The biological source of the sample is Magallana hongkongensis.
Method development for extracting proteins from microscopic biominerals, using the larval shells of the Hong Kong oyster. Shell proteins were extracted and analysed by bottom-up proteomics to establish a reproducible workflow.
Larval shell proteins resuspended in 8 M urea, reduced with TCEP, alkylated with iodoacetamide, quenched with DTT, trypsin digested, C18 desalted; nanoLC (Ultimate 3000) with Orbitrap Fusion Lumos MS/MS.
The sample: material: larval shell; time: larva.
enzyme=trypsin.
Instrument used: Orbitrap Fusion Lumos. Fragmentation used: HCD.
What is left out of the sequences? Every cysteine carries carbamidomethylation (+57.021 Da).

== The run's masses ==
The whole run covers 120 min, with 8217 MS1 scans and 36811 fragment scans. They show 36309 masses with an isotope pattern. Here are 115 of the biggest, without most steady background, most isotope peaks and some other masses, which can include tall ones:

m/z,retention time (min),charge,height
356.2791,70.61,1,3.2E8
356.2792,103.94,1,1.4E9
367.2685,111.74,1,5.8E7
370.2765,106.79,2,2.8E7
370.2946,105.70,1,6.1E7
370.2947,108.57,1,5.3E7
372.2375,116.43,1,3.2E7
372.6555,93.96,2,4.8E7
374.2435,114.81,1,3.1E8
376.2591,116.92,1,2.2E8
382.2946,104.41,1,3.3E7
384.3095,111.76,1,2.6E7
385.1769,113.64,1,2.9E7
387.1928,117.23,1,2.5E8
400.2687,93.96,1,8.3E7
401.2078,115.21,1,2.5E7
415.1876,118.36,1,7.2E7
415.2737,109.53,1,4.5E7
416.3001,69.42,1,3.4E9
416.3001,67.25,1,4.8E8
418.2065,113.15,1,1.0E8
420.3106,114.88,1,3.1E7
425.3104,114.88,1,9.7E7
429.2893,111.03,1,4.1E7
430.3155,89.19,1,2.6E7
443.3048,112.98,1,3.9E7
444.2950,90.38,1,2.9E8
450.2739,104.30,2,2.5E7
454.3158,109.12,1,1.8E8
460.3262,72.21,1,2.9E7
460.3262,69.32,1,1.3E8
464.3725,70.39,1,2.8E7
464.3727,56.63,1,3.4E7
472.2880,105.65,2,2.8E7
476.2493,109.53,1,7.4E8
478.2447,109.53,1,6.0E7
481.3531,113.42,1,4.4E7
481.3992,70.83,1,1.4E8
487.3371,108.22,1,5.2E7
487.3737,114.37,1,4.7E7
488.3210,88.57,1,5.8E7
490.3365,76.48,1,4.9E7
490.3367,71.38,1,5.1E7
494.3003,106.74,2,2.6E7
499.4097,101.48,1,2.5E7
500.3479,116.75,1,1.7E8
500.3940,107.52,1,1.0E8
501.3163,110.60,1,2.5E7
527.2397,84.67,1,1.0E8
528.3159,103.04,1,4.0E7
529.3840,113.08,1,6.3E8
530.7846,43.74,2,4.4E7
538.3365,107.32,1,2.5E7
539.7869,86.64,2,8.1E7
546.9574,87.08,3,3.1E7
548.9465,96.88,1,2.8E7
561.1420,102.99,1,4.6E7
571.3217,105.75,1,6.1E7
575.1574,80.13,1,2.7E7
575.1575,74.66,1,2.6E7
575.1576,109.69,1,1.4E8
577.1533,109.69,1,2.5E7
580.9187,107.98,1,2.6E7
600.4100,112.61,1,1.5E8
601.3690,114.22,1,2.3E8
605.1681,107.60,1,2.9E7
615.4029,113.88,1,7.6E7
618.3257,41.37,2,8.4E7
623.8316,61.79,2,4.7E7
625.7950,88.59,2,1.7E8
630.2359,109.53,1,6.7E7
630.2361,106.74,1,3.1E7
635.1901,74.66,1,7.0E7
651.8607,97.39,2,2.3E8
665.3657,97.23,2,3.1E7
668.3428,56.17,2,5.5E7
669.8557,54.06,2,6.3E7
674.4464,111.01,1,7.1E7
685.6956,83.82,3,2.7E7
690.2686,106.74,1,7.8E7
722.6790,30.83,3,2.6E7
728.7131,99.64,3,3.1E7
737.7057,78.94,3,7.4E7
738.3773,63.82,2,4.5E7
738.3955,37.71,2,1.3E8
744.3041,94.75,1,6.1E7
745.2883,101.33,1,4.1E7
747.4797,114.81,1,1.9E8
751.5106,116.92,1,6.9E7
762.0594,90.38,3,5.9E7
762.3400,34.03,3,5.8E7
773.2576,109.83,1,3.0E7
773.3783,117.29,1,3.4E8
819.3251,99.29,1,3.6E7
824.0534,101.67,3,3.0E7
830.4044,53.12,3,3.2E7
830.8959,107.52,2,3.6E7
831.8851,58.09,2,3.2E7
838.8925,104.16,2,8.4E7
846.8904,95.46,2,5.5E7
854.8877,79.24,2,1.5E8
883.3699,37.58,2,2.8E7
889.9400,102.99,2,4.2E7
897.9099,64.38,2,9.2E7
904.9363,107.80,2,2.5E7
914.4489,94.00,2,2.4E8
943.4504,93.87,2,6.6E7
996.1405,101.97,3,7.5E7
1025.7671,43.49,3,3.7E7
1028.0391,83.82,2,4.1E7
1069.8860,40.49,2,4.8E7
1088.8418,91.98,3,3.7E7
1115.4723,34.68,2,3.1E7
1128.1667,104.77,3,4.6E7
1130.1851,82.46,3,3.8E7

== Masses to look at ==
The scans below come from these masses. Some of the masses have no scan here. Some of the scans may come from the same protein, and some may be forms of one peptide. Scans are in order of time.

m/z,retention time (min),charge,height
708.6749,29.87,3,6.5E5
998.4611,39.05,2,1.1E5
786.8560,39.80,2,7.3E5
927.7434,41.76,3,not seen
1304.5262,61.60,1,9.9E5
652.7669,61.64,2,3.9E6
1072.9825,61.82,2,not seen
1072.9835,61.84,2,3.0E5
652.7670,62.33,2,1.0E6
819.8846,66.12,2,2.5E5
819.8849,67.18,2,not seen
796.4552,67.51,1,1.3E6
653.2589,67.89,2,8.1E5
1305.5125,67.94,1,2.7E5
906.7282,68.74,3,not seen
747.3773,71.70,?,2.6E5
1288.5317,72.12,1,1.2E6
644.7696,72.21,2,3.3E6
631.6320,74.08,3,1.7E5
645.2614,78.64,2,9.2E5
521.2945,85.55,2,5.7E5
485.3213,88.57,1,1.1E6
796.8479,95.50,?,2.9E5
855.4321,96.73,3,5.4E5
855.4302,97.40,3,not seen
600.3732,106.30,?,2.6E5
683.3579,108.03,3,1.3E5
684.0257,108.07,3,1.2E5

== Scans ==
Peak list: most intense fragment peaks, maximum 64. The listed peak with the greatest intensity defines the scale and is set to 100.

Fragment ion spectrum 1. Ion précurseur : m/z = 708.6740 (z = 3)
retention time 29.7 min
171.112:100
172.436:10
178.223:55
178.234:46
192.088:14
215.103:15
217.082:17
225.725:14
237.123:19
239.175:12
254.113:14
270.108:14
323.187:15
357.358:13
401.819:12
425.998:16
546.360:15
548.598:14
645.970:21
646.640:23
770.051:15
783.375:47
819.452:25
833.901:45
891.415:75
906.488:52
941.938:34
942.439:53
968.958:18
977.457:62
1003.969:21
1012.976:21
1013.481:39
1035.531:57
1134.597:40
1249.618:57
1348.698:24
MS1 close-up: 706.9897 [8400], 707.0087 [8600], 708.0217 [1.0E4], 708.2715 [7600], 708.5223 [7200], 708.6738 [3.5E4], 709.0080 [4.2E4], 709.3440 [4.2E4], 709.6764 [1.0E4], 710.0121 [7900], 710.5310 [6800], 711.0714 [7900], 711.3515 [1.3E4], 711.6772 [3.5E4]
Fragment annotation:
ion	m/z
y_5	546.360
y_8	819.452
y_9	906.488
y_10	1035.531
y_11	1134.597
y_12	1249.618
y_13	1348.698
y_15^2+	783.375
y_16^2+	833.901
y_17^2+	891.415
y_18^2+	941.938
y_19^2+	977.457
y_20^2+	1012.976
b_2	171.112
y_20-H2O^2+	1003.969
int. VD	215.103
int. TD	217.082
y_18^2+ isotope	942.439
y_20^2+ isotope	1013.481
Likeliest peptide: VAATDTGCVDVESGSESALKK, very high
Source protein: Cathepsin L (A0A8W8J5G8, Magallana gigas)

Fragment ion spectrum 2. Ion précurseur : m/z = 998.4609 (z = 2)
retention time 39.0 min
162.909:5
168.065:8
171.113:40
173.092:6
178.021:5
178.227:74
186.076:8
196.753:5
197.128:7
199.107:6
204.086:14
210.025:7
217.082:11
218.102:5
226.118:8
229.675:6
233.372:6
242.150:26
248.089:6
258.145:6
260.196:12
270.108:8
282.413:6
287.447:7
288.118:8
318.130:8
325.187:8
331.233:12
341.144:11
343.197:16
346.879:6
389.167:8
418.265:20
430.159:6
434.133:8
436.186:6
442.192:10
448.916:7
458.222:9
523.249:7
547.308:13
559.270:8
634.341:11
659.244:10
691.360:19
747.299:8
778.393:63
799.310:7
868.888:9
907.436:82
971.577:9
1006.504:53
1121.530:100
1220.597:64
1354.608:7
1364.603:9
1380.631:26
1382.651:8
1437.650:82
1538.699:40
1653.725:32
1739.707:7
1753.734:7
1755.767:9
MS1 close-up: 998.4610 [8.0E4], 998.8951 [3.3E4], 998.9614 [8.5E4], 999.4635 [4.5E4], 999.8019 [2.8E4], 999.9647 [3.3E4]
Relative to scan 1, this peptide measures about 128.09 Da lighter. Shared peaks include scan 1's b_2. Moved by the same mass: that scan's y_5 to 418.265 (y_4 here), y_8 to 691.360 (y_7 here), y_9 to 778.393 (y_8 here), y_10 to 907.436 (y_9 here), y_11 to 1006.504 (y_10 here).
Fragment annotation:
ion	m/z
y_2	260.196
y_3	331.233
y_4	418.265
y_5	547.308
y_6	634.341
y_7	691.360
y_8	778.393
y_9	907.436
y_10	1006.504
y_11	1121.530
y_12	1220.597
y_13	1380.631
y_14	1437.650
y_15	1538.699
y_16	1653.725
b_2	171.113
b_3	242.150
b_4	343.197
b_5	458.222
b_6	559.270
y_17-H2O^2+	868.888
b_4-H2O	325.187
int. AT	173.092
int. TD	217.082
int. ATD-H2O	270.108
int. ATD	288.118
int. TDT	318.130
int. ATDT	389.167
int. DTGC	434.133
Likeliest peptide: VAATDTGCVDVESGSESALK, very high
Source protein: Cathepsin L (A0A8W8J5G8, Magallana gigas)

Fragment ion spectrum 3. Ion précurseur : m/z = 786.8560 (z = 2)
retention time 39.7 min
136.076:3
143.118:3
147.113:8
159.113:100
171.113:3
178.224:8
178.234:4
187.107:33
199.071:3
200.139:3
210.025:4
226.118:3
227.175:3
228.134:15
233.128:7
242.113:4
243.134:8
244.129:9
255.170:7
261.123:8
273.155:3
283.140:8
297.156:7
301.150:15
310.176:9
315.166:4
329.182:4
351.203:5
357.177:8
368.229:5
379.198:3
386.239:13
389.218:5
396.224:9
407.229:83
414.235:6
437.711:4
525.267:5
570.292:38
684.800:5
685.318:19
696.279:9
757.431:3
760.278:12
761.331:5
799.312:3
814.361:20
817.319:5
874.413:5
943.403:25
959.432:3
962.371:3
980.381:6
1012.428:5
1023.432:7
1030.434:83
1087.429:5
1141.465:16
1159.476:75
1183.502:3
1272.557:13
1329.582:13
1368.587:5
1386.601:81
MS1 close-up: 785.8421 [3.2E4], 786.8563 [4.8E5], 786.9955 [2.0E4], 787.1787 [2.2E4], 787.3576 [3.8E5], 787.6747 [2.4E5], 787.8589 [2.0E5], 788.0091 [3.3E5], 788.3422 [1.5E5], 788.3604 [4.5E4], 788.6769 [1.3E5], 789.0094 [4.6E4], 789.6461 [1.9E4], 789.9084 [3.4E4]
Fragment annotation:
ion	m/z
y_1	147.113
y_2	310.176
y_3	407.229
y_4	570.292
y_5	685.318
y_6	814.361
y_7	943.403
y_8	1030.434
y_9	1159.476
y_10	1272.557
y_11	1329.582
y_12	1386.601
b_2	187.107
b_3	244.129
b_4	301.150
b_5	414.235
y_3-H2O	389.218
y_8-H2O	1012.428
y_9-H2O	1141.465
y_12-H2O	1368.587
y_12-H2O^2+	684.800
b_3-H2O	226.118
b_4-H2O	283.140
b_5-H2O	396.224
b_6-H2O	525.267
a_2	159.113
a_4	273.155
a_5	386.239
int. GL-CO	143.118
int. GL	171.113
int. GGL	228.134
int. YP-CO	233.128
int. LE	243.134
int. YP	261.123
int. GGLE	357.177
imm(Y)	136.076
Likeliest peptide: SVGGLESEEDYPYK, very high
Source protein: Cathepsin L (A0A8W8J5G8, Magallana gigas)

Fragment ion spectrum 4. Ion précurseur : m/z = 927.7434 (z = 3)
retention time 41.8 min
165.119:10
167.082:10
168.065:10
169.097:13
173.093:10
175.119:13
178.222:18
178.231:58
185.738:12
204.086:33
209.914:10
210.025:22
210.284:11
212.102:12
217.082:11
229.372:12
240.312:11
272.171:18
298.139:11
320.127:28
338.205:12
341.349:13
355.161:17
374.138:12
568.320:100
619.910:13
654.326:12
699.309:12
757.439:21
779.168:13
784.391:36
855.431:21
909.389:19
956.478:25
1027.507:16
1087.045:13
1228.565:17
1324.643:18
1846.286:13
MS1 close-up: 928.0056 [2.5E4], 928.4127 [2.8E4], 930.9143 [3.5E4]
Fragment annotation: none
Likeliest peptide: no peptide assigned

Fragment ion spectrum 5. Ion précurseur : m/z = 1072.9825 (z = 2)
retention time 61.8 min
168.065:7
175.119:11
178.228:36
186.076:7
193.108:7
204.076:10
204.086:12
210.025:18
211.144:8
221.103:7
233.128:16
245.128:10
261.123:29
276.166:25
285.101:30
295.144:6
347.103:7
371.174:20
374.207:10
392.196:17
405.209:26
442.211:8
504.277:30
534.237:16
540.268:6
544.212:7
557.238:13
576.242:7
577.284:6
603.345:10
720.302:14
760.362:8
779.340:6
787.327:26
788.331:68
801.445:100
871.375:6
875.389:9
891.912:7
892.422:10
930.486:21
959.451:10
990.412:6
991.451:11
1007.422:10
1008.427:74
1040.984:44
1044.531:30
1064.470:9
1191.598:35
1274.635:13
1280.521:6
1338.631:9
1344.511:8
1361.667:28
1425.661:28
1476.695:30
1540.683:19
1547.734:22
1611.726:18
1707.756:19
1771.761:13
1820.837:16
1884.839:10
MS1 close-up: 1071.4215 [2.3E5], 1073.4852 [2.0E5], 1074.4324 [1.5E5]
Fragment annotation:
ion	m/z
y_1	175.119
y_2	276.166
y_3	405.209
y_4	504.277
y_5	603.345
y_7	801.445
y_8	930.486
y_9	1044.531
y_10	1191.598
y_11	1338.631
y_12	1425.661
y_13	1540.683
y_14	1611.726
y_15	1771.761
y_16	1884.839
y_17^2+	991.451
b_2	261.123
b_3	374.207
b_4	534.237
b_6	720.302
b_11	1344.511
y_11-CH4SO	1274.635
y_12-CH4SO	1361.667
y_13-CH4SO	1476.695
y_14-CH4SO	1547.734
y_15-CH4SO	1707.756
y_16-CH4SO	1820.837
y_17-CH4SO^2+	959.451
b_11-CH4SO	1280.521
a_2	233.128
precursor-CH4SO^2+	1040.984
precursor-NH3^2+	1064.470
int. PL	211.144
int. CAD	347.103
int. PLC	371.174
int. PLCA	442.211
int. PLCAD	557.238
Likeliest peptide: YPLCADSM(+15.99)FNEPTVVETR, very high
Source protein: ShKT domain-containing protein (CGI_10005171, K1QGW7, Magallana gigas)

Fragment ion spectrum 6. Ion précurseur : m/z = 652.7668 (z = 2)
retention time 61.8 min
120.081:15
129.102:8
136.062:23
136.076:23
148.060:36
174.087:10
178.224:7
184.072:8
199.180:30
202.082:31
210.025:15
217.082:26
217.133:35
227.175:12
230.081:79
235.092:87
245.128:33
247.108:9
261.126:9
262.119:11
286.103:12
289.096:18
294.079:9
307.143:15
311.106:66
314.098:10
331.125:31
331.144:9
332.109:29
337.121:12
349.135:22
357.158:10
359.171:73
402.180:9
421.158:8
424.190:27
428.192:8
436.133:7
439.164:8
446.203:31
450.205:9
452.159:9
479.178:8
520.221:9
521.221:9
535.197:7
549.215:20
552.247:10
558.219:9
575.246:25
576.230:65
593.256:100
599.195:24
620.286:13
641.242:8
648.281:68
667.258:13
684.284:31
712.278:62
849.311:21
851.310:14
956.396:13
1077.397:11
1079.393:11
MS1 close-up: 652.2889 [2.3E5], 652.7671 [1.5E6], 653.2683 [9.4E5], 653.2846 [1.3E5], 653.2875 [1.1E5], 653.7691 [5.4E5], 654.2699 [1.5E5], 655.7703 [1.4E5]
Fragment annotation:
ion	m/z
y_1	148.060
y_2	235.092
y_3	349.135
y_5	593.256
b_2	311.106
b_3	424.190
b_5	641.242
b_6	712.278
b_8	956.396
y_2-H2O	217.082
y_3-H2O	331.125
y_3-NH3	332.109
y_4-NH3	479.178
y_5-H2O	575.246
y_5-NH3	576.230
b_2-CH4SO	247.108
b_4-CH4SO	520.221
b_6-CH4SO	648.281
a_6	684.284
int. NS-CO	174.087
int. NS-H2O	184.072
int. NS	202.082
int. PF-CO	217.133
int. PF	245.128
int. M(+15.99)L	261.126
int. FN	262.119
int. CGA	289.096
int. LCG	331.144
int. PFN	359.171
int. LCGA	402.180
int. M(+15.99)LC	421.158
int. PFNS	446.203
imm(F)	120.081
imm(Y)	136.076
Likeliest peptide: YM(+15.99)LCGAPFNSE, very high
Source protein: Uncharacterized protein (CGI_10021251, K1RH24, Magallana gigas)

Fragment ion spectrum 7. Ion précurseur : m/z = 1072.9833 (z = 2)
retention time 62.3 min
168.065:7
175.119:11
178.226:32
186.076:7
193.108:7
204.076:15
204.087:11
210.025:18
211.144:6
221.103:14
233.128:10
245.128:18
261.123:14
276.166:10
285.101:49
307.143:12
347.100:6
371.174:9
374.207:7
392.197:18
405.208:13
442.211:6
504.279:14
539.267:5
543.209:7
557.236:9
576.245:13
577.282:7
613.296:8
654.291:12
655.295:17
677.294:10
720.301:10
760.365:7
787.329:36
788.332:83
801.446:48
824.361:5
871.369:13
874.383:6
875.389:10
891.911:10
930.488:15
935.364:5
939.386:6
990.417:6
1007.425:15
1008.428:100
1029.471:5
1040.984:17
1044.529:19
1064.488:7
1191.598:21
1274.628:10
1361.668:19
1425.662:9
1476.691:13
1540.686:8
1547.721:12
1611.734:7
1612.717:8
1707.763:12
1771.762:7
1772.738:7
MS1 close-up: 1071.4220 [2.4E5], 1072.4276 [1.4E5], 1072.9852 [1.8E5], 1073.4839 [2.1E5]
Same precursor as scan 5 and at about the same time. Recurring here: that scan's y_7, y_8, y_9, y_10, y_12, y_13, y_14 and y_15.
Fragment annotation:
ion	m/z
y_1	175.119
y_2	276.166
y_3	405.208
y_4	504.279
y_7	801.446
y_8	930.488
y_9	1044.529
y_10	1191.598
y_12	1425.662
y_13	1540.686
y_14	1611.734
y_15	1771.762
b_2	261.123
b_3	374.207
b_6	720.301
y_11-CH4SO	1274.628
y_12-CH4SO	1361.668
y_13-CH4SO	1476.691
y_14-CH4SO	1547.721
y_15-CH4SO	1707.763
a_2	233.128
precursor-CH4SO^2+	1040.984
int. CAD	347.100
int. PLC	371.174
int. PLCA	442.211
int. PLCAD	557.236
Likeliest peptide: YPLCADSM(+15.99)FNEPTVVETR, very high
Source protein: ShKT domain-containing protein (CGI_10005171, K1QGW7, Magallana gigas)

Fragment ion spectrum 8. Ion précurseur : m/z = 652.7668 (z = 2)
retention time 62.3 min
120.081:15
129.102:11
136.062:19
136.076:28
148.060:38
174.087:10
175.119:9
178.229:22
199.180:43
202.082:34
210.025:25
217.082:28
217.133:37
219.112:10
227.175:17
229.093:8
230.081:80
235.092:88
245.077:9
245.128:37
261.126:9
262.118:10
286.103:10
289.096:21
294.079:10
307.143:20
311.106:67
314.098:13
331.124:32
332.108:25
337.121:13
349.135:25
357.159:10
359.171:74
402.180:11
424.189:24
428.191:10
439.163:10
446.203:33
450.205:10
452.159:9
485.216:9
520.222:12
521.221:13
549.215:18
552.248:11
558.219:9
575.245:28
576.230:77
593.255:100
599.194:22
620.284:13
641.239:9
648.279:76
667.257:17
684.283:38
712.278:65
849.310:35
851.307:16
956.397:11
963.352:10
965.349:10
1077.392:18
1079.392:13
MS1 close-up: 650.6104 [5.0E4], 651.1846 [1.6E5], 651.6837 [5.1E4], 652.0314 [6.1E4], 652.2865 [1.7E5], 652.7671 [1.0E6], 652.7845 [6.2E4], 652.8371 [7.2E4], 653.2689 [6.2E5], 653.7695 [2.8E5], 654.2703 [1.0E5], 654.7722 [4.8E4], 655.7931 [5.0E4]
Same precursor as scan 6 and at about the same time. Recurring here: scan 6's b_3, b_5, b_6, b_8, y_1, y_2, y_3 and y_5.
Fragment annotation:
ion	m/z
y_1	148.060
y_2	235.092
y_3	349.135
y_5	593.255
b_2	311.106
b_3	424.189
b_5	641.239
b_6	712.278
b_8	956.397
y_2-H2O	217.082
y_3-H2O	331.124
y_3-NH3	332.108
y_5-H2O	575.245
y_5-NH3	576.230
b_4-CH4SO	520.222
b_6-CH4SO	648.279
a_6	684.283
int. NS-CO	174.087
int. NS	202.082
int. PF-CO	217.133
int. PF	245.128
int. M(+15.99)L	261.126
int. FN	262.118
int. CGA	289.096
int. PFN	359.171
int. LCGA	402.180
int. PFNS	446.203
imm(F)	120.081
imm(Y)	136.076
Likeliest peptide: YM(+15.99)LCGAPFNSE, very high
Source protein: Uncharacterized protein (CGI_10021251, K1RH24, Magallana gigas)

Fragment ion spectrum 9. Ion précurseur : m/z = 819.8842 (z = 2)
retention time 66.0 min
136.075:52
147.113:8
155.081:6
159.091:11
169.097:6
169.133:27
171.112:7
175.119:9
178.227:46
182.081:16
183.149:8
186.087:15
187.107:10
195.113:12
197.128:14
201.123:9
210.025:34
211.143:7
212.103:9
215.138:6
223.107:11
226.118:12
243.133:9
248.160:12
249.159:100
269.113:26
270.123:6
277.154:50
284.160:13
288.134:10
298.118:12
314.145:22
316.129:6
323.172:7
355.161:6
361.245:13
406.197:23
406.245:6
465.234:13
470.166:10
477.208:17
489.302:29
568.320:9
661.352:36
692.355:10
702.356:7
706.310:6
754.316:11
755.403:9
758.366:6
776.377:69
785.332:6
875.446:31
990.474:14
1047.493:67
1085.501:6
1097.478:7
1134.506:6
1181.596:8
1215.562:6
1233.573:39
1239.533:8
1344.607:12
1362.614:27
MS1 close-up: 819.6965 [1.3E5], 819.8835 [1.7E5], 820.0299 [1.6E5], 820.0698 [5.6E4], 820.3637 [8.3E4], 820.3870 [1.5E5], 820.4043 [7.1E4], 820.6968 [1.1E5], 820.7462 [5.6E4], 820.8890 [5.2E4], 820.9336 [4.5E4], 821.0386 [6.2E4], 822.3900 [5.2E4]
Fragment annotation:
ion	m/z
y_1	147.113
y_2	248.160
y_3	361.245
y_5	489.302
y_7	661.352
y_8	776.377
y_9	875.446
y_10	990.474
y_11	1047.493
y_12	1233.573
y_13	1362.614
b_2	277.154
b_3	406.197
y_8-H2O	758.366
y_12-H2O	1215.562
y_13-H2O	1344.607
a_2	249.159
int. LT-H2O	197.128
int. LT	215.138
int. IE	243.133
int. EW-CO	288.134
int. EW-H2O	298.118
int. EW	316.129
imm(Y)	136.075
imm(W)	159.091
Likeliest peptide: YIEWGDVN(+0.98)GDGALTK, very high
Source protein: EF-hand domain-containing protein (A0A8W8KTV6, Magallana gigas)

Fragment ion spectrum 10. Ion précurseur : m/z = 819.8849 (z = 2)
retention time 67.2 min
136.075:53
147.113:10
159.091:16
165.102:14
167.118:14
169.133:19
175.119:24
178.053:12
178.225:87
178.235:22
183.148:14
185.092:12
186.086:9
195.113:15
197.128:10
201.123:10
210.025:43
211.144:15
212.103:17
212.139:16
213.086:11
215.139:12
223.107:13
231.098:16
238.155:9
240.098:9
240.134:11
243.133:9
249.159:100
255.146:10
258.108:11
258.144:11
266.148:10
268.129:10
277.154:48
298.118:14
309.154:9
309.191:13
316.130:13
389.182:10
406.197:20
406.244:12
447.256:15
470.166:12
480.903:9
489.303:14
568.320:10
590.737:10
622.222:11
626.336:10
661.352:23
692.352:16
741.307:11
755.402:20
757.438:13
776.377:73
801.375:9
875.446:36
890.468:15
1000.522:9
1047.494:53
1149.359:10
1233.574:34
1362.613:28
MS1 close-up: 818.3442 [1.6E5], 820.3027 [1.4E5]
Same precursor as scan 9. Shared peaks include scan 9's y_1, y_5, y_7, y_8, y_9, y_11, y_12 and y_13.
Fragment annotation:
ion	m/z
y_1	147.113
y_5	489.303
y_7	661.352
y_8	776.377
y_9	875.446
y_11	1047.494
y_12	1233.574
y_13	1362.613
b_2	277.154
b_3	406.197
a_2	249.159
int. LT-H2O	197.128
int. LT	215.139
int. IE	243.133
int. EW-H2O	298.118
int. EW	316.130
imm(Y)	136.075
imm(W)	159.091
Likeliest peptide: YIEWGDVN(+0.98)GDGALTK, very high
Source protein: EF-hand domain-containing protein (A0A8W8KTV6, Magallana gigas)

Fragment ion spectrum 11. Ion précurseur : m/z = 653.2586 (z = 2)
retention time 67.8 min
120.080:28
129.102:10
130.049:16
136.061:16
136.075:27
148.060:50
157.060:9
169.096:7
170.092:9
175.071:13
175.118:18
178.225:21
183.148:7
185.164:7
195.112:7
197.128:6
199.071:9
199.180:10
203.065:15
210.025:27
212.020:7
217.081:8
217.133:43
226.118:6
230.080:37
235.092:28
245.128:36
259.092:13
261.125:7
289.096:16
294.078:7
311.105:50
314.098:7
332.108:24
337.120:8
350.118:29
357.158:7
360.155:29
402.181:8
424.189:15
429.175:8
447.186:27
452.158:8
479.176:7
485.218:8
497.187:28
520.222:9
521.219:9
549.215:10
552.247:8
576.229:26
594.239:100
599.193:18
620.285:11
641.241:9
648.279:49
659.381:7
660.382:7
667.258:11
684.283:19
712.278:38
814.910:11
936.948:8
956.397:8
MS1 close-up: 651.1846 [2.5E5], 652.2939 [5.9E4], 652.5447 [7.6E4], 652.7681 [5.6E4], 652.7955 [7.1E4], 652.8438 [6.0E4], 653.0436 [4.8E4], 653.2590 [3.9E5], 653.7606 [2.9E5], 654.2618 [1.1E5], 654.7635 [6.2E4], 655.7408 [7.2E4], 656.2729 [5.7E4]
Relative to scan 6, the neutral mass is about 0.98 Da heavier. Recurring here: scan 6's b_2, b_3, b_5, b_6, b_8, y_1 and y_2. Moved by the same mass: that scan's y_3 to 350.118, y_5 to 594.239.
Fragment annotation:
ion	m/z
y_1	148.060
y_2	235.092
y_3	350.118
y_4	497.187
y_5	594.239
b_2	311.105
b_3	424.189
b_5	641.241
b_6	712.278
b_8	956.397
y_1-H2O	130.049
y_2-H2O	217.081
y_3-H2O	332.108
y_4-H2O	479.176
y_5-H2O	576.229
b_4-CH4SO	520.222
b_6-CH4SO	648.279
a_6	684.283
int. AP	169.096
int. N(+0.98)S-CO	175.071
int. N(+0.98)S	203.065
int. PF-CO	217.133
int. GAP	226.118
int. PF	245.128
int. M(+15.99)L	261.125
int. CGA	289.096
int. PFN(+0.98)	360.155
int. LCGA	402.181
int. PFN(+0.98)S	447.186
imm(F)	120.080
imm(Y)	136.075
Likeliest peptide: YM(+15.99)LCGAPFN(+0.98)SE, very high
Source protein: Uncharacterized protein (CGI_10021251, K1RH24, Magallana gigas)

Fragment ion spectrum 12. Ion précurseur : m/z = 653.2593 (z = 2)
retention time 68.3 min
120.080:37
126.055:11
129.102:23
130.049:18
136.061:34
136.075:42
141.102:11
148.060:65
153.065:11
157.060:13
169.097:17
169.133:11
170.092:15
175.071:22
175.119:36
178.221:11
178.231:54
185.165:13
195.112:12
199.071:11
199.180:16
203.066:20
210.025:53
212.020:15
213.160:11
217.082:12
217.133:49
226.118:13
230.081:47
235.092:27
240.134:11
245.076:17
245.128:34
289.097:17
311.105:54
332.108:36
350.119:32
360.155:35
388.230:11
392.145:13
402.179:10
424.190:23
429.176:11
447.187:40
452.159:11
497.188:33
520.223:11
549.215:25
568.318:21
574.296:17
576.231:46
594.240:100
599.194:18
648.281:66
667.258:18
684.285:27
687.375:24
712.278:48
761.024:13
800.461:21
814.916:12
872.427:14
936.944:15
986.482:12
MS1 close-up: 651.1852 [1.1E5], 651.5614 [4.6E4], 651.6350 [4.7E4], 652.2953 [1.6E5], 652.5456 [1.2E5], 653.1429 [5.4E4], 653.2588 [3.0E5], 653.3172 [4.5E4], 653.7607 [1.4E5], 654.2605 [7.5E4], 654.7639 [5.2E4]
The same precursor as scan 11 and at about the same time. The peaks in common include scan 11's b_2, b_3, b_6, y_1, y_2, y_3, y_4 and y_5.
Fragment annotation:
ion	m/z
y_1	148.060
y_2	235.092
y_3	350.119
y_4	497.188
y_5	594.240
b_2	311.105
b_3	424.190
b_6	712.278
y_1-H2O	130.049
y_2-H2O	217.082
y_3-H2O	332.108
y_5-H2O	576.231
b_4-CH4SO	520.223
b_6-CH4SO	648.281
a_6	684.285
int. GAP	226.118
int. CGA	289.097
int. PFN(+0.98)	360.155
int. LCGA	402.179
int. PFN(+0.98)S	447.187
imm(F)	120.080
imm(Y)	136.075
Likeliest peptide: YM(+15.99)LCGAPFN(+0.98)SE, very high
Source protein: Uncharacterized protein (CGI_10021251, K1RH24, Magallana gigas)

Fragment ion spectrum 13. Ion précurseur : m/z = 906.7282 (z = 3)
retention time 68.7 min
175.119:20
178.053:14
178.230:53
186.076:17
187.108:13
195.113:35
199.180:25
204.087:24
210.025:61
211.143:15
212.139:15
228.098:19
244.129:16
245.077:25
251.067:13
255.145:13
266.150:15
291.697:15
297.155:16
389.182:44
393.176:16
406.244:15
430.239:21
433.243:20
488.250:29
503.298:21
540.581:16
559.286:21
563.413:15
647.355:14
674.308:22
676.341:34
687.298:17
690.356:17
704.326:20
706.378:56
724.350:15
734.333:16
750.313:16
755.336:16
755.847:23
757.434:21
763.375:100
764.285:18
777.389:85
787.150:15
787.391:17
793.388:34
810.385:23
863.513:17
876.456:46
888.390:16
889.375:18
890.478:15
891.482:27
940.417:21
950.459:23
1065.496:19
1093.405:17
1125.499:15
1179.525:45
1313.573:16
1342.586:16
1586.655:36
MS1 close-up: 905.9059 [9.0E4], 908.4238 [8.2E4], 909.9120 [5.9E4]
Fragment annotation: none
Likeliest peptide: none found

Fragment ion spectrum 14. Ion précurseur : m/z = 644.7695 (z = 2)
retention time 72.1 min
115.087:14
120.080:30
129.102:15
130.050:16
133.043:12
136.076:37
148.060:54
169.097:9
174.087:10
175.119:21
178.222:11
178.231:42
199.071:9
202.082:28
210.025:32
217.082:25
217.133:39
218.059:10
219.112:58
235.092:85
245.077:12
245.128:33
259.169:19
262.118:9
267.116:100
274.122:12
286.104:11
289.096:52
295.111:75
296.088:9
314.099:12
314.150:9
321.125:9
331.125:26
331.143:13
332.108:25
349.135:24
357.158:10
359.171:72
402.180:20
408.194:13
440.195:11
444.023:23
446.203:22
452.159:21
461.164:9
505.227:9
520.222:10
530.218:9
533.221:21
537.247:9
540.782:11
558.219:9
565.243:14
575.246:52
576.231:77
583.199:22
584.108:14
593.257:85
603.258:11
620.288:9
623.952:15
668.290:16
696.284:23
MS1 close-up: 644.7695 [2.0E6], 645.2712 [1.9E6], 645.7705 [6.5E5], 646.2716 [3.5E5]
Against scan 6, this peptide measures about 15.99 Da lighter. Shared peaks include scan 6's y_1, y_2, y_3 and y_5. Shifted by that mass: that scan's b_2 to 295.111, b_3 to 408.194, b_6 to 696.284.
Fragment annotation:
ion	m/z
y_1	148.060
y_2	235.092
y_3	349.135
y_5	593.257
b_2	295.111
b_3	408.194
b_6	696.284
y_1-H2O	130.050
y_2-H2O	217.082
y_3-H2O	331.125
y_3-NH3	332.108
y_5-H2O	575.246
y_5-NH3	576.231
a_2	267.116
a_6	668.290
int. AP	169.097
int. NS-CO	174.087
int. NS	202.082
int. PF-CO	217.133
int. CG	218.059
int. PF	245.128
int. FN	262.118
int. LC	274.122
int. CGA	289.096
int. LCG	331.143
int. PFN	359.171
int. LCGA	402.180
int. PFNS	446.203
imm(F)	120.080
imm(C(cam))	133.043
imm(Y)	136.076
Likeliest peptide: YMLCGAPFNSE, very high
Source protein: Uncharacterized protein (CGI_10021251, K1RH24, Magallana gigas)

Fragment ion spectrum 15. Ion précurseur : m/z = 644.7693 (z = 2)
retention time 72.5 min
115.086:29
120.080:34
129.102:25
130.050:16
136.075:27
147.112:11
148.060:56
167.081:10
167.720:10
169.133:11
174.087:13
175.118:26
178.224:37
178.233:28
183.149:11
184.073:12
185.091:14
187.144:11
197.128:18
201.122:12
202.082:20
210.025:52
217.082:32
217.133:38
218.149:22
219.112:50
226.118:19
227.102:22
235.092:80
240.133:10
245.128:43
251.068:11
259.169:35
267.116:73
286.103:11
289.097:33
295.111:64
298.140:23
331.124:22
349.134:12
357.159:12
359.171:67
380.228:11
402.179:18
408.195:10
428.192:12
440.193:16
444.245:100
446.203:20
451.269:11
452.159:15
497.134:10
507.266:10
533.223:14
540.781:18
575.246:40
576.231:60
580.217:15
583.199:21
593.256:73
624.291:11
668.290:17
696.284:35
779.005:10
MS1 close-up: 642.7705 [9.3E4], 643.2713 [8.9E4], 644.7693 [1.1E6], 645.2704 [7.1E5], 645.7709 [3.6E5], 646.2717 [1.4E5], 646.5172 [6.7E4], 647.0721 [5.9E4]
Same precursor as scan 14 and at about the same time. The peaks in common include that scan's b_2, b_3, b_6, y_1, y_2, y_3 and y_5.
Fragment annotation:
ion	m/z
y_1	148.060
y_2	235.092
y_3	349.134
y_5	593.256
b_2	295.111
b_3	408.195
b_6	696.284
y_1-H2O	130.050
y_2-H2O	217.082
y_3-H2O	331.124
y_5-H2O	575.246
y_5-NH3	576.231
a_2	267.116
a_6	668.290
int. GAP	226.118
int. CGA	289.097
int. PFN	359.171
int. LCGA	402.179
int. PFNS	446.203
imm(F)	120.080
imm(Y)	136.075
Likeliest peptide: YMLCGAPFNSE, very high
Source protein: Uncharacterized protein (CGI_10021251, K1RH24, Magallana gigas)

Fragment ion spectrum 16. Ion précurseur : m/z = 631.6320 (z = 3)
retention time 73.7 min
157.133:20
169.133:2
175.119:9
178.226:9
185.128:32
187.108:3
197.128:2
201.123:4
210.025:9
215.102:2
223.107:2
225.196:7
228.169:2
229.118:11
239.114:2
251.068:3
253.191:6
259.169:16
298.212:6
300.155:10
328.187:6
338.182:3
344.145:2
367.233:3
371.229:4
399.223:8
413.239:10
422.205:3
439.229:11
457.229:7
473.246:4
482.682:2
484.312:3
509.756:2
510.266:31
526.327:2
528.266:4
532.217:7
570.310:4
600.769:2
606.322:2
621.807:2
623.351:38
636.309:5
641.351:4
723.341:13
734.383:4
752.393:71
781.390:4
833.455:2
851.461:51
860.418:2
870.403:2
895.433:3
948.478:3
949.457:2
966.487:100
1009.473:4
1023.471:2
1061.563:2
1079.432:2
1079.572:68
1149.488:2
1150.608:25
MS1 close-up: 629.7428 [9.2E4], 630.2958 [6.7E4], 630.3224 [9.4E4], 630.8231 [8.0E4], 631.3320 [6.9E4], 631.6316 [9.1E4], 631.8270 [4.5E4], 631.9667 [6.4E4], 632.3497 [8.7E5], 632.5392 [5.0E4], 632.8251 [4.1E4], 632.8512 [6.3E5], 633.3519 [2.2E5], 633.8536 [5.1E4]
Fragment annotation: none
Likeliest peptide: no reliable match
Part of the spectrum fits: LALDVEIATYR (2+, m/z 632.35): y_1 175.119, b_2 185.128, b_3 298.212, y_2 338.182, b_4 413.239, y_3 439.229, y_4 510.266, y_5 623.351, b_6 641.351, y_6 752.393, y_7 851.461, y_8 966.487, y_9 1079.572, y_10 1150.608

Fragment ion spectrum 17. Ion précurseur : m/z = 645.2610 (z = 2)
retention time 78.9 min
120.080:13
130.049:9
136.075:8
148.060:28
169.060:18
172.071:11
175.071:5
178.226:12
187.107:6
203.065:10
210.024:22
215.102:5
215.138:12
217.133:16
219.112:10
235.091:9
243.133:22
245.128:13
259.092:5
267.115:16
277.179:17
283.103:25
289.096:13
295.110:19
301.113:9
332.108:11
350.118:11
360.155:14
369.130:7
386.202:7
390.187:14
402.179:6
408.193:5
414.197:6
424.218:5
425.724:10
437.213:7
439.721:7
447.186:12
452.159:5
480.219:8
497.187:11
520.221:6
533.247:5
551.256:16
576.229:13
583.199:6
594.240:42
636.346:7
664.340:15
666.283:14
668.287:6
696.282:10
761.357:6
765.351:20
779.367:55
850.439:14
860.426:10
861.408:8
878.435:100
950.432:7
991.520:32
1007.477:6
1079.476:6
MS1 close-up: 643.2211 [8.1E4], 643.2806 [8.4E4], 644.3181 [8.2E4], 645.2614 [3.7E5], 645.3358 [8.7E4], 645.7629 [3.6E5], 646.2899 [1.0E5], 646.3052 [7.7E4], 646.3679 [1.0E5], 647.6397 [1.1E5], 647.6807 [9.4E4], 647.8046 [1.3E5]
Relative to scan 14, the neutral mass is about 0.98 Da heavier. Shared peaks include scan 14's b_2, b_3, b_6, y_1 and y_2. Moved by the same mass: scan 14's y_3 to 350.118, y_5 to 594.240.
Fragment annotation:
ion	m/z
y_1	148.060
y_2	235.091
y_3	350.118
y_4	497.187
y_5	594.240
b_2	295.110
b_3	408.193
b_6	696.282
y_1-H2O	130.049
y_3-H2O	332.108
y_5-H2O	576.229
b_3-H2O	390.187
a_2	267.115
a_6	668.287
int. CGA	289.096
int. PFN(+0.98)	360.155
int. LCGA	402.179
int. PFN(+0.98)S	447.186
imm(F)	120.080
imm(Y)	136.075
Likeliest peptide: YMLCGAPFN(+0.98)SE, very high
Source protein: Uncharacterized protein (CGI_10021251, K1RH24, Magallana gigas)

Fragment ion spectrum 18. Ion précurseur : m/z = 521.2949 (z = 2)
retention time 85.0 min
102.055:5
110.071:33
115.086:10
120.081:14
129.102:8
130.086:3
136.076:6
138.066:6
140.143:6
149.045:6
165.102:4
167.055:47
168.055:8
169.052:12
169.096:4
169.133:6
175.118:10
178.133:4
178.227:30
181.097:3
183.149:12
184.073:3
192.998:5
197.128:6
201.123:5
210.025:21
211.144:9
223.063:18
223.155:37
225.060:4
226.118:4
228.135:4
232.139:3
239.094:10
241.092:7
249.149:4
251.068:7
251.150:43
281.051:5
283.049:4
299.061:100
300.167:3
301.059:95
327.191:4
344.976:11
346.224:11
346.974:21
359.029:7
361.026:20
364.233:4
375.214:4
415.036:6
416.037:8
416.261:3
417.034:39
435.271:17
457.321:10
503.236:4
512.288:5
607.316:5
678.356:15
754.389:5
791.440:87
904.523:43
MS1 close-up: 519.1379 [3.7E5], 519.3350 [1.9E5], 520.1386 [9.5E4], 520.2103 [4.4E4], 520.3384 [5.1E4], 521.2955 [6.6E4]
Fragment annotation:
ion	m/z
y_1	175.118
y_3	435.271
y_5	678.356
y_6	791.440
y_7	904.523
b_2	251.150
b_3	364.233
b_5	607.316
b_6	754.389
b_3-H2O	346.224
a_2	223.155
precursor-H2O^2+	512.288
imm(H)	110.071
imm(F)	120.081
Likeliest peptide: HLLQDFIR, very high
Source protein: Uncharacterized protein (CGI_10015494, K1QXJ8, Magallana gigas)

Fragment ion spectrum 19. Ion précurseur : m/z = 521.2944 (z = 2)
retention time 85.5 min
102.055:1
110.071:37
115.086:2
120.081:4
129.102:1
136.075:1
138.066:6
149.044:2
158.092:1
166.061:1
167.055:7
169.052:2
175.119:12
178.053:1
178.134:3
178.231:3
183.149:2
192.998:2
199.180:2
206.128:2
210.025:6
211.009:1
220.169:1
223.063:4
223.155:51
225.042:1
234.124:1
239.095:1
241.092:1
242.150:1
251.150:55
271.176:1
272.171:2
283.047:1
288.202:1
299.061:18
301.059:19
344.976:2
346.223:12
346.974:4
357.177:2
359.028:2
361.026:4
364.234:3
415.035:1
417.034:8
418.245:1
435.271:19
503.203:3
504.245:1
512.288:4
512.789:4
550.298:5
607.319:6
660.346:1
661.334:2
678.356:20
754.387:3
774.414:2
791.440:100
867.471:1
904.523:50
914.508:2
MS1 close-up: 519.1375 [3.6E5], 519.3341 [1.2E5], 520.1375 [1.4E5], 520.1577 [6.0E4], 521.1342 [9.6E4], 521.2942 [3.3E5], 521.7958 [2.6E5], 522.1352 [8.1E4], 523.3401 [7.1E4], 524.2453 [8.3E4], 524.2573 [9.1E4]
Same precursor as scan 18 and at about the same time. Recurring here: that scan's b_3, b_5, b_6, y_1, y_3, y_5, y_6 and y_7.
Fragment annotation:
ion	m/z
y_1	175.119
y_2	288.202
y_3	435.271
y_4	550.298
y_5	678.356
y_6	791.440
y_7	904.523
b_2	251.150
b_3	364.234
b_5	607.319
b_6	754.387
b_7	867.471
y_1-NH3	158.092
y_2-NH3	271.176
y_3-NH3	418.245
y_5-H2O	660.346
y_5-NH3	661.334
y_6-NH3	774.414
b_3-H2O	346.223
a_2	223.155
precursor-H2O^2+	512.288
int. LQ	242.150
int. LQD	357.177
int. LQDF	504.245
imm(H)	110.071
imm(F)	120.081
precursor-H2O^2+ isotope	512.789
Likeliest peptide: HLLQDFIR, very high
Source protein: Uncharacterized protein (CGI_10015494, K1QXJ8, Magallana gigas)

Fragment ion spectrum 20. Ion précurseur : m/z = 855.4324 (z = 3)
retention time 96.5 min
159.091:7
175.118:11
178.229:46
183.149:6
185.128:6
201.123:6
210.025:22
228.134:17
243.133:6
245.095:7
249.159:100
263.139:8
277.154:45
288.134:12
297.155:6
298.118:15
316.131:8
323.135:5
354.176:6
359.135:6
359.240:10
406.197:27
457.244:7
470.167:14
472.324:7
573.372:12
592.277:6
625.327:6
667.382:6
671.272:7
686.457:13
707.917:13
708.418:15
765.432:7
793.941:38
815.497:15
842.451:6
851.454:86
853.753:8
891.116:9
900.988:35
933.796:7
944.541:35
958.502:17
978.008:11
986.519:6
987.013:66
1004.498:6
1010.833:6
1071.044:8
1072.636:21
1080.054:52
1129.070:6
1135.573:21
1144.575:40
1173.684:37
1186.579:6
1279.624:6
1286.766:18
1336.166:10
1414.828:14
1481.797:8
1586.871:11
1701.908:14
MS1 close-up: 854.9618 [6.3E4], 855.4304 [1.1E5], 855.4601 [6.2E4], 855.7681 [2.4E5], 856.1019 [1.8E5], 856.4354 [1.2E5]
Relative to scan 10, this peptide measures about 925.52 Da heavier. Shared peaks include that scan's b_2 and b_3. Moved by the same mass: scan 10's y_1 to 1072.636 (y_9 here), y_5 to 1414.828 (y_13 here), y_7 to 1586.871 (y_15 here), y_8 to 1701.908 (y_16 here).
Fragment annotation:
ion	m/z
y_1	175.118
y_3	359.240
y_4	472.324
y_5	573.372
y_6	686.457
y_7	815.497
y_8	944.541
y_9	1072.636
y_10	1173.684
y_11	1286.766
y_13	1414.828
y_13^2+	707.917
y_14^2+	765.432
y_15	1586.871
y_15^2+	793.941
y_16	1701.908
y_16^2+	851.454
y_17^2+	900.988
y_18^2+	958.502
y_19^2+	987.013
y_20^2+	1080.054
y_21^2+	1144.575
b_2	277.154
b_3	406.197
b_4	592.277
y_16-H2O^2+	842.451
y_19-H2O^2+	978.008
y_20-H2O^2+	1071.044
y_21-H2O^2+	1135.573
b_22-H2O^2+	1186.579
a_2	249.159
int. AL	185.128
int. IE	243.133
int. EW-CO	288.134
int. EW-H2O	298.118
int. EW	316.131
int. WGD	359.135
imm(W)	159.091
y_13^2+ isotope	708.418
Likeliest peptide: YIEWGDVN(+0.98)GDGALTKEELTIAIR, very high
Source protein: EF-hand domain-containing protein (A0A8W8KTV6, Magallana gigas)

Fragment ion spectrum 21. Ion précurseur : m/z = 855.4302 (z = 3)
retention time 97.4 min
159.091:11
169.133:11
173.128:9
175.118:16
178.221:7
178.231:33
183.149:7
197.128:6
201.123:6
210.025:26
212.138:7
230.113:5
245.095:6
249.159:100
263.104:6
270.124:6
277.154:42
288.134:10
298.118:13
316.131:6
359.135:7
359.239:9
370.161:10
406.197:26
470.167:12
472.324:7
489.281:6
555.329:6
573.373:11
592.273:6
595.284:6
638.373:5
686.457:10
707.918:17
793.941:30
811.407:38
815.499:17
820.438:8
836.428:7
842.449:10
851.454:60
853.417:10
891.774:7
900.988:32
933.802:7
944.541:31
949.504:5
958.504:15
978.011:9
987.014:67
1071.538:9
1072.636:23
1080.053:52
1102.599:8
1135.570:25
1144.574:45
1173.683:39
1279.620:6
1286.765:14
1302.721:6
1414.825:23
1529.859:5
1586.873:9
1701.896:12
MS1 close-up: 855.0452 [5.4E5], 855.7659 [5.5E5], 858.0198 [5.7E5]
The same precursor as scan 20. The peaks in common include that scan's y_15^2+, y_16, y_16^2+, y_17^2+, y_18^2+, y_19^2+, y_20^2+ and y_21^2+.
Fragment annotation:
ion	m/z
y_1	175.118
y_3	359.239
y_4	472.324
y_5	573.373
y_6	686.457
y_7	815.499
y_8	944.541
y_9	1072.636
y_10	1173.683
y_11	1286.765
y_13	1414.825
y_13^2+	707.918
y_14	1529.859
y_15	1586.873
y_15^2+	793.941
y_16	1701.896
y_16^2+	851.454
y_17^2+	900.988
y_18^2+	958.504
y_19^2+	987.014
y_20^2+	1080.053
y_21^2+	1144.574
b_2	277.154
b_3	406.197
b_4	592.273
y_16-H2O^2+	842.449
y_18-H2O^2+	949.504
y_19-H2O^2+	978.011
y_20-NH3^2+	1071.538
y_21-H2O^2+	1135.570
a_2	249.159
int. EW-CO	288.134
int. EW-H2O	298.118
int. EW	316.131
int. WGD	359.135
imm(W)	159.091
Likeliest peptide: YIEWGDVN(+0.98)GDGALTKEELTIAIR, very high
Source protein: EF-hand domain-containing protein (A0A8W8KTV6, Magallana gigas)

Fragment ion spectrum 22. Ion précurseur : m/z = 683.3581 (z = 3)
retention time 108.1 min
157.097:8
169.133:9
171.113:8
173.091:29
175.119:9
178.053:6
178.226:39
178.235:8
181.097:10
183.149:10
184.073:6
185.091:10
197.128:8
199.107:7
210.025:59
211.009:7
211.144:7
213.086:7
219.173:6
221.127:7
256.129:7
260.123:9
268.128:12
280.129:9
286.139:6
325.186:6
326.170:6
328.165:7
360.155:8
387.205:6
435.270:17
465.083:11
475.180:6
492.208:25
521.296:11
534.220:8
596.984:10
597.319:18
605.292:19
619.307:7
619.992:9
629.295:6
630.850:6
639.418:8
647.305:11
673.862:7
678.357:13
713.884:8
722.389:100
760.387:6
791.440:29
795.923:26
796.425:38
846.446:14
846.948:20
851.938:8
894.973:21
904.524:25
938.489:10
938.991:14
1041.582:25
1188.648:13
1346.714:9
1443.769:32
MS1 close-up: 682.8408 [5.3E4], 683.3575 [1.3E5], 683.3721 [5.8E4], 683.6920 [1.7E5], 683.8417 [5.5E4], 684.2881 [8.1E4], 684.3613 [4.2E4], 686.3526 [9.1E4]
Compared with scan 18, the neutral mass is about 1006.48 Da heavier. Recurring here: scan 18's y_1, y_3, y_5, y_6 and y_7.
Fragment annotation:
ion	m/z
y_1	175.119
y_3	435.270
y_5	678.357
y_6	791.440
y_7	904.524
y_8	1041.582
y_8^2+	521.296
y_9	1188.648
y_11	1346.714
y_11^2+	673.862
y_12	1443.769
y_12^2+	722.389
y_13^2+	795.923
y_14^2+	846.446
y_15^2+	894.973
y_15^3+	596.984
y_16^2+	938.489
b_2	173.091
b_3	260.123
b_6	605.292
int. SP-CO	157.097
int. PT-CO	171.113
int. PT-H2O	181.097
int. SP	185.091
int. PT	199.107
int. ASP	256.129
int. SPT-H2O	268.128
int. SPT	286.139
y_15^3+ isotope	597.319
y_13^2+ isotope	796.425
y_14^2+ isotope	846.948
y_16^2+ isotope	938.991
Likeliest peptide: TASPTFPSAFHLLQDFIR, very high
Source protein: Uncharacterized protein (CGI_10015494, K1QXJ8, Magallana gigas)

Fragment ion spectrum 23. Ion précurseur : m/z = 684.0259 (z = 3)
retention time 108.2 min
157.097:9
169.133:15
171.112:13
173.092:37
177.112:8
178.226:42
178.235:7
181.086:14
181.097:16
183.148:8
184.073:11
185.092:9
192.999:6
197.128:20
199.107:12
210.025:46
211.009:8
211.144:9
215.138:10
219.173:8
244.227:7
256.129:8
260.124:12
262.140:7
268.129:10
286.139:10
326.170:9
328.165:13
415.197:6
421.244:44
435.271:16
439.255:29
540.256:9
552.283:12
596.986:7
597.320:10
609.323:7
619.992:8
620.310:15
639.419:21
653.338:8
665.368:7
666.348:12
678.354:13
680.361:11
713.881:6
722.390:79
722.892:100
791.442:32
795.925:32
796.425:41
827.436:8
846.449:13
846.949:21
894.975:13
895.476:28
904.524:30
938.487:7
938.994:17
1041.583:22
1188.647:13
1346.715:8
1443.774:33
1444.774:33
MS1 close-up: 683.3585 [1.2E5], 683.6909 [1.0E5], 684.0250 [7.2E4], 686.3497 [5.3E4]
Fragment annotation:
ion	m/z
y_3	435.271
y_5	678.354
y_6	791.442
y_7	904.524
y_8	1041.583
y_9	1188.647
y_11	1346.715
y_12	1443.774
y_12^2+	722.390
y_13^2+	795.925
y_14^2+	846.449
y_15^2+	894.975
y_15^3+	596.986
y_16^2+	938.487
b_2	173.092
b_3	260.124
y_12-NH3^2+	713.881
b_12-H2O^2+	620.310
int. ASP	256.129
int. SPT-H2O	268.129
int. SPT	286.139
int. PSAFH	540.256
int. PSAFHL	653.338
y_15^3+ isotope	597.320
y_12^2+ isotope	722.892
y_13^2+ isotope	796.425
y_14^2+ isotope	846.949
y_15^2+ isotope	895.476
y_16^2+ isotope	938.994
y_12 isotope	1444.774
Likeliest peptide: TASPTFPSAFHLLQDFIR via the M+2 peak, very high
Source protein: Uncharacterized protein (CGI_10015494, K1QXJ8, Magallana gigas)

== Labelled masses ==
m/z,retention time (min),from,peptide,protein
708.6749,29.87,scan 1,VAATDTGCVDVESGSESALKK,Cathepsin L (A0A8W8J5G8)
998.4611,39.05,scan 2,VAATDTGCVDVESGSESALK,Cathepsin L (A0A8W8J5G8)
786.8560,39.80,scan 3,SVGGLESEEDYPYK,Cathepsin L (A0A8W8J5G8)
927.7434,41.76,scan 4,unknown,-
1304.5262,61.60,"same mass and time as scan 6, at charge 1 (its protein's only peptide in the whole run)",YM(+15.99)LCGAPFNSE,Uncharacterized protein (K1RH24) (rests on one peptide)
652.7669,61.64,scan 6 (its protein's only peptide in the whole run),YM(+15.99)LCGAPFNSE,Uncharacterized protein (K1RH24) (rests on one peptide)
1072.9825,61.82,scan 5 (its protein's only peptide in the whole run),YPLCADSM(+15.99)FNEPTVVETR,ShKT domain-containing protein (K1QGW7) (rests on one peptide)
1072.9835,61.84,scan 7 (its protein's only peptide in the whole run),YPLCADSM(+15.99)FNEPTVVETR,ShKT domain-containing protein (K1QGW7) (rests on one peptide)
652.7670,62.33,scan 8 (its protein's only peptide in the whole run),YM(+15.99)LCGAPFNSE,Uncharacterized protein (K1RH24) (rests on one peptide)
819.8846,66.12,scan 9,YIEWGDVN(+0.98)GDGALTK,EF-hand domain-containing protein (A0A8W8KTV6)
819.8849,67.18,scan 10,YIEWGDVN(+0.98)GDGALTK,EF-hand domain-containing protein (A0A8W8KTV6)
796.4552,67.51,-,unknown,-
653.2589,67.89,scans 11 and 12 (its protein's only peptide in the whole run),YM(+15.99)LCGAPFN(+0.98)SE,Uncharacterized protein (K1RH24) (rests on one peptide)
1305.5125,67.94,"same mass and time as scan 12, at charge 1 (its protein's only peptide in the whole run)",YM(+15.99)LCGAPFN(+0.98)SE,Uncharacterized protein (K1RH24) (rests on one peptide)
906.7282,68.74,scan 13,unknown,-
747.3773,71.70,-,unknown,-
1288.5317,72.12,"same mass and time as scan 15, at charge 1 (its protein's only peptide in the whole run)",YMLCGAPFNSE,Uncharacterized protein (K1RH24) (rests on one peptide)
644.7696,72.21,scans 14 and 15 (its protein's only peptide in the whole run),YMLCGAPFNSE,Uncharacterized protein (K1RH24) (rests on one peptide)
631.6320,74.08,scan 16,unknown,-
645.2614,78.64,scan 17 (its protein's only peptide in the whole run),YMLCGAPFN(+0.98)SE,Uncharacterized protein (K1RH24) (rests on one peptide)
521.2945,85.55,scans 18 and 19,HLLQDFIR,Uncharacterized protein (K1QXJ8)
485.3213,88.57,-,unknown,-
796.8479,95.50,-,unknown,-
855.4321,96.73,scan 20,YIEWGDVN(+0.98)GDGALTKEELTIAIR,EF-hand domain-containing protein (A0A8W8KTV6)
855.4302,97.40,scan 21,YIEWGDVN(+0.98)GDGALTKEELTIAIR,EF-hand domain-containing protein (A0A8W8KTV6)
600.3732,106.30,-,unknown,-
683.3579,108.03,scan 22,TASPTFPSAFHLLQDFIR,Uncharacterized protein (K1QXJ8)
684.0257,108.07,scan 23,TASPTFPSAFHLLQDFIR via the M+2 peak,Uncharacterized protein (K1QXJ8)

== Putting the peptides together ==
- Scans 1, 2 and 3: 3 peptides of Cathepsin L (A0A8W8J5G8, Magallana gigas). These scans cover residues 221-234 and 247-267 of its 360 residues.
- Scans 9, 10, 20 and 21: 2 peptides of EF-hand domain-containing protein (A0A8W8KTV6, Magallana gigas). These scans cover residues 88-110 of its 114 residues.
- Scans 18, 19, 22 and 23: 2 peptides of Uncharacterized protein (CGI_10015494, K1QXJ8, Magallana gigas). These scans cover residues 115-132 of its 140 residues.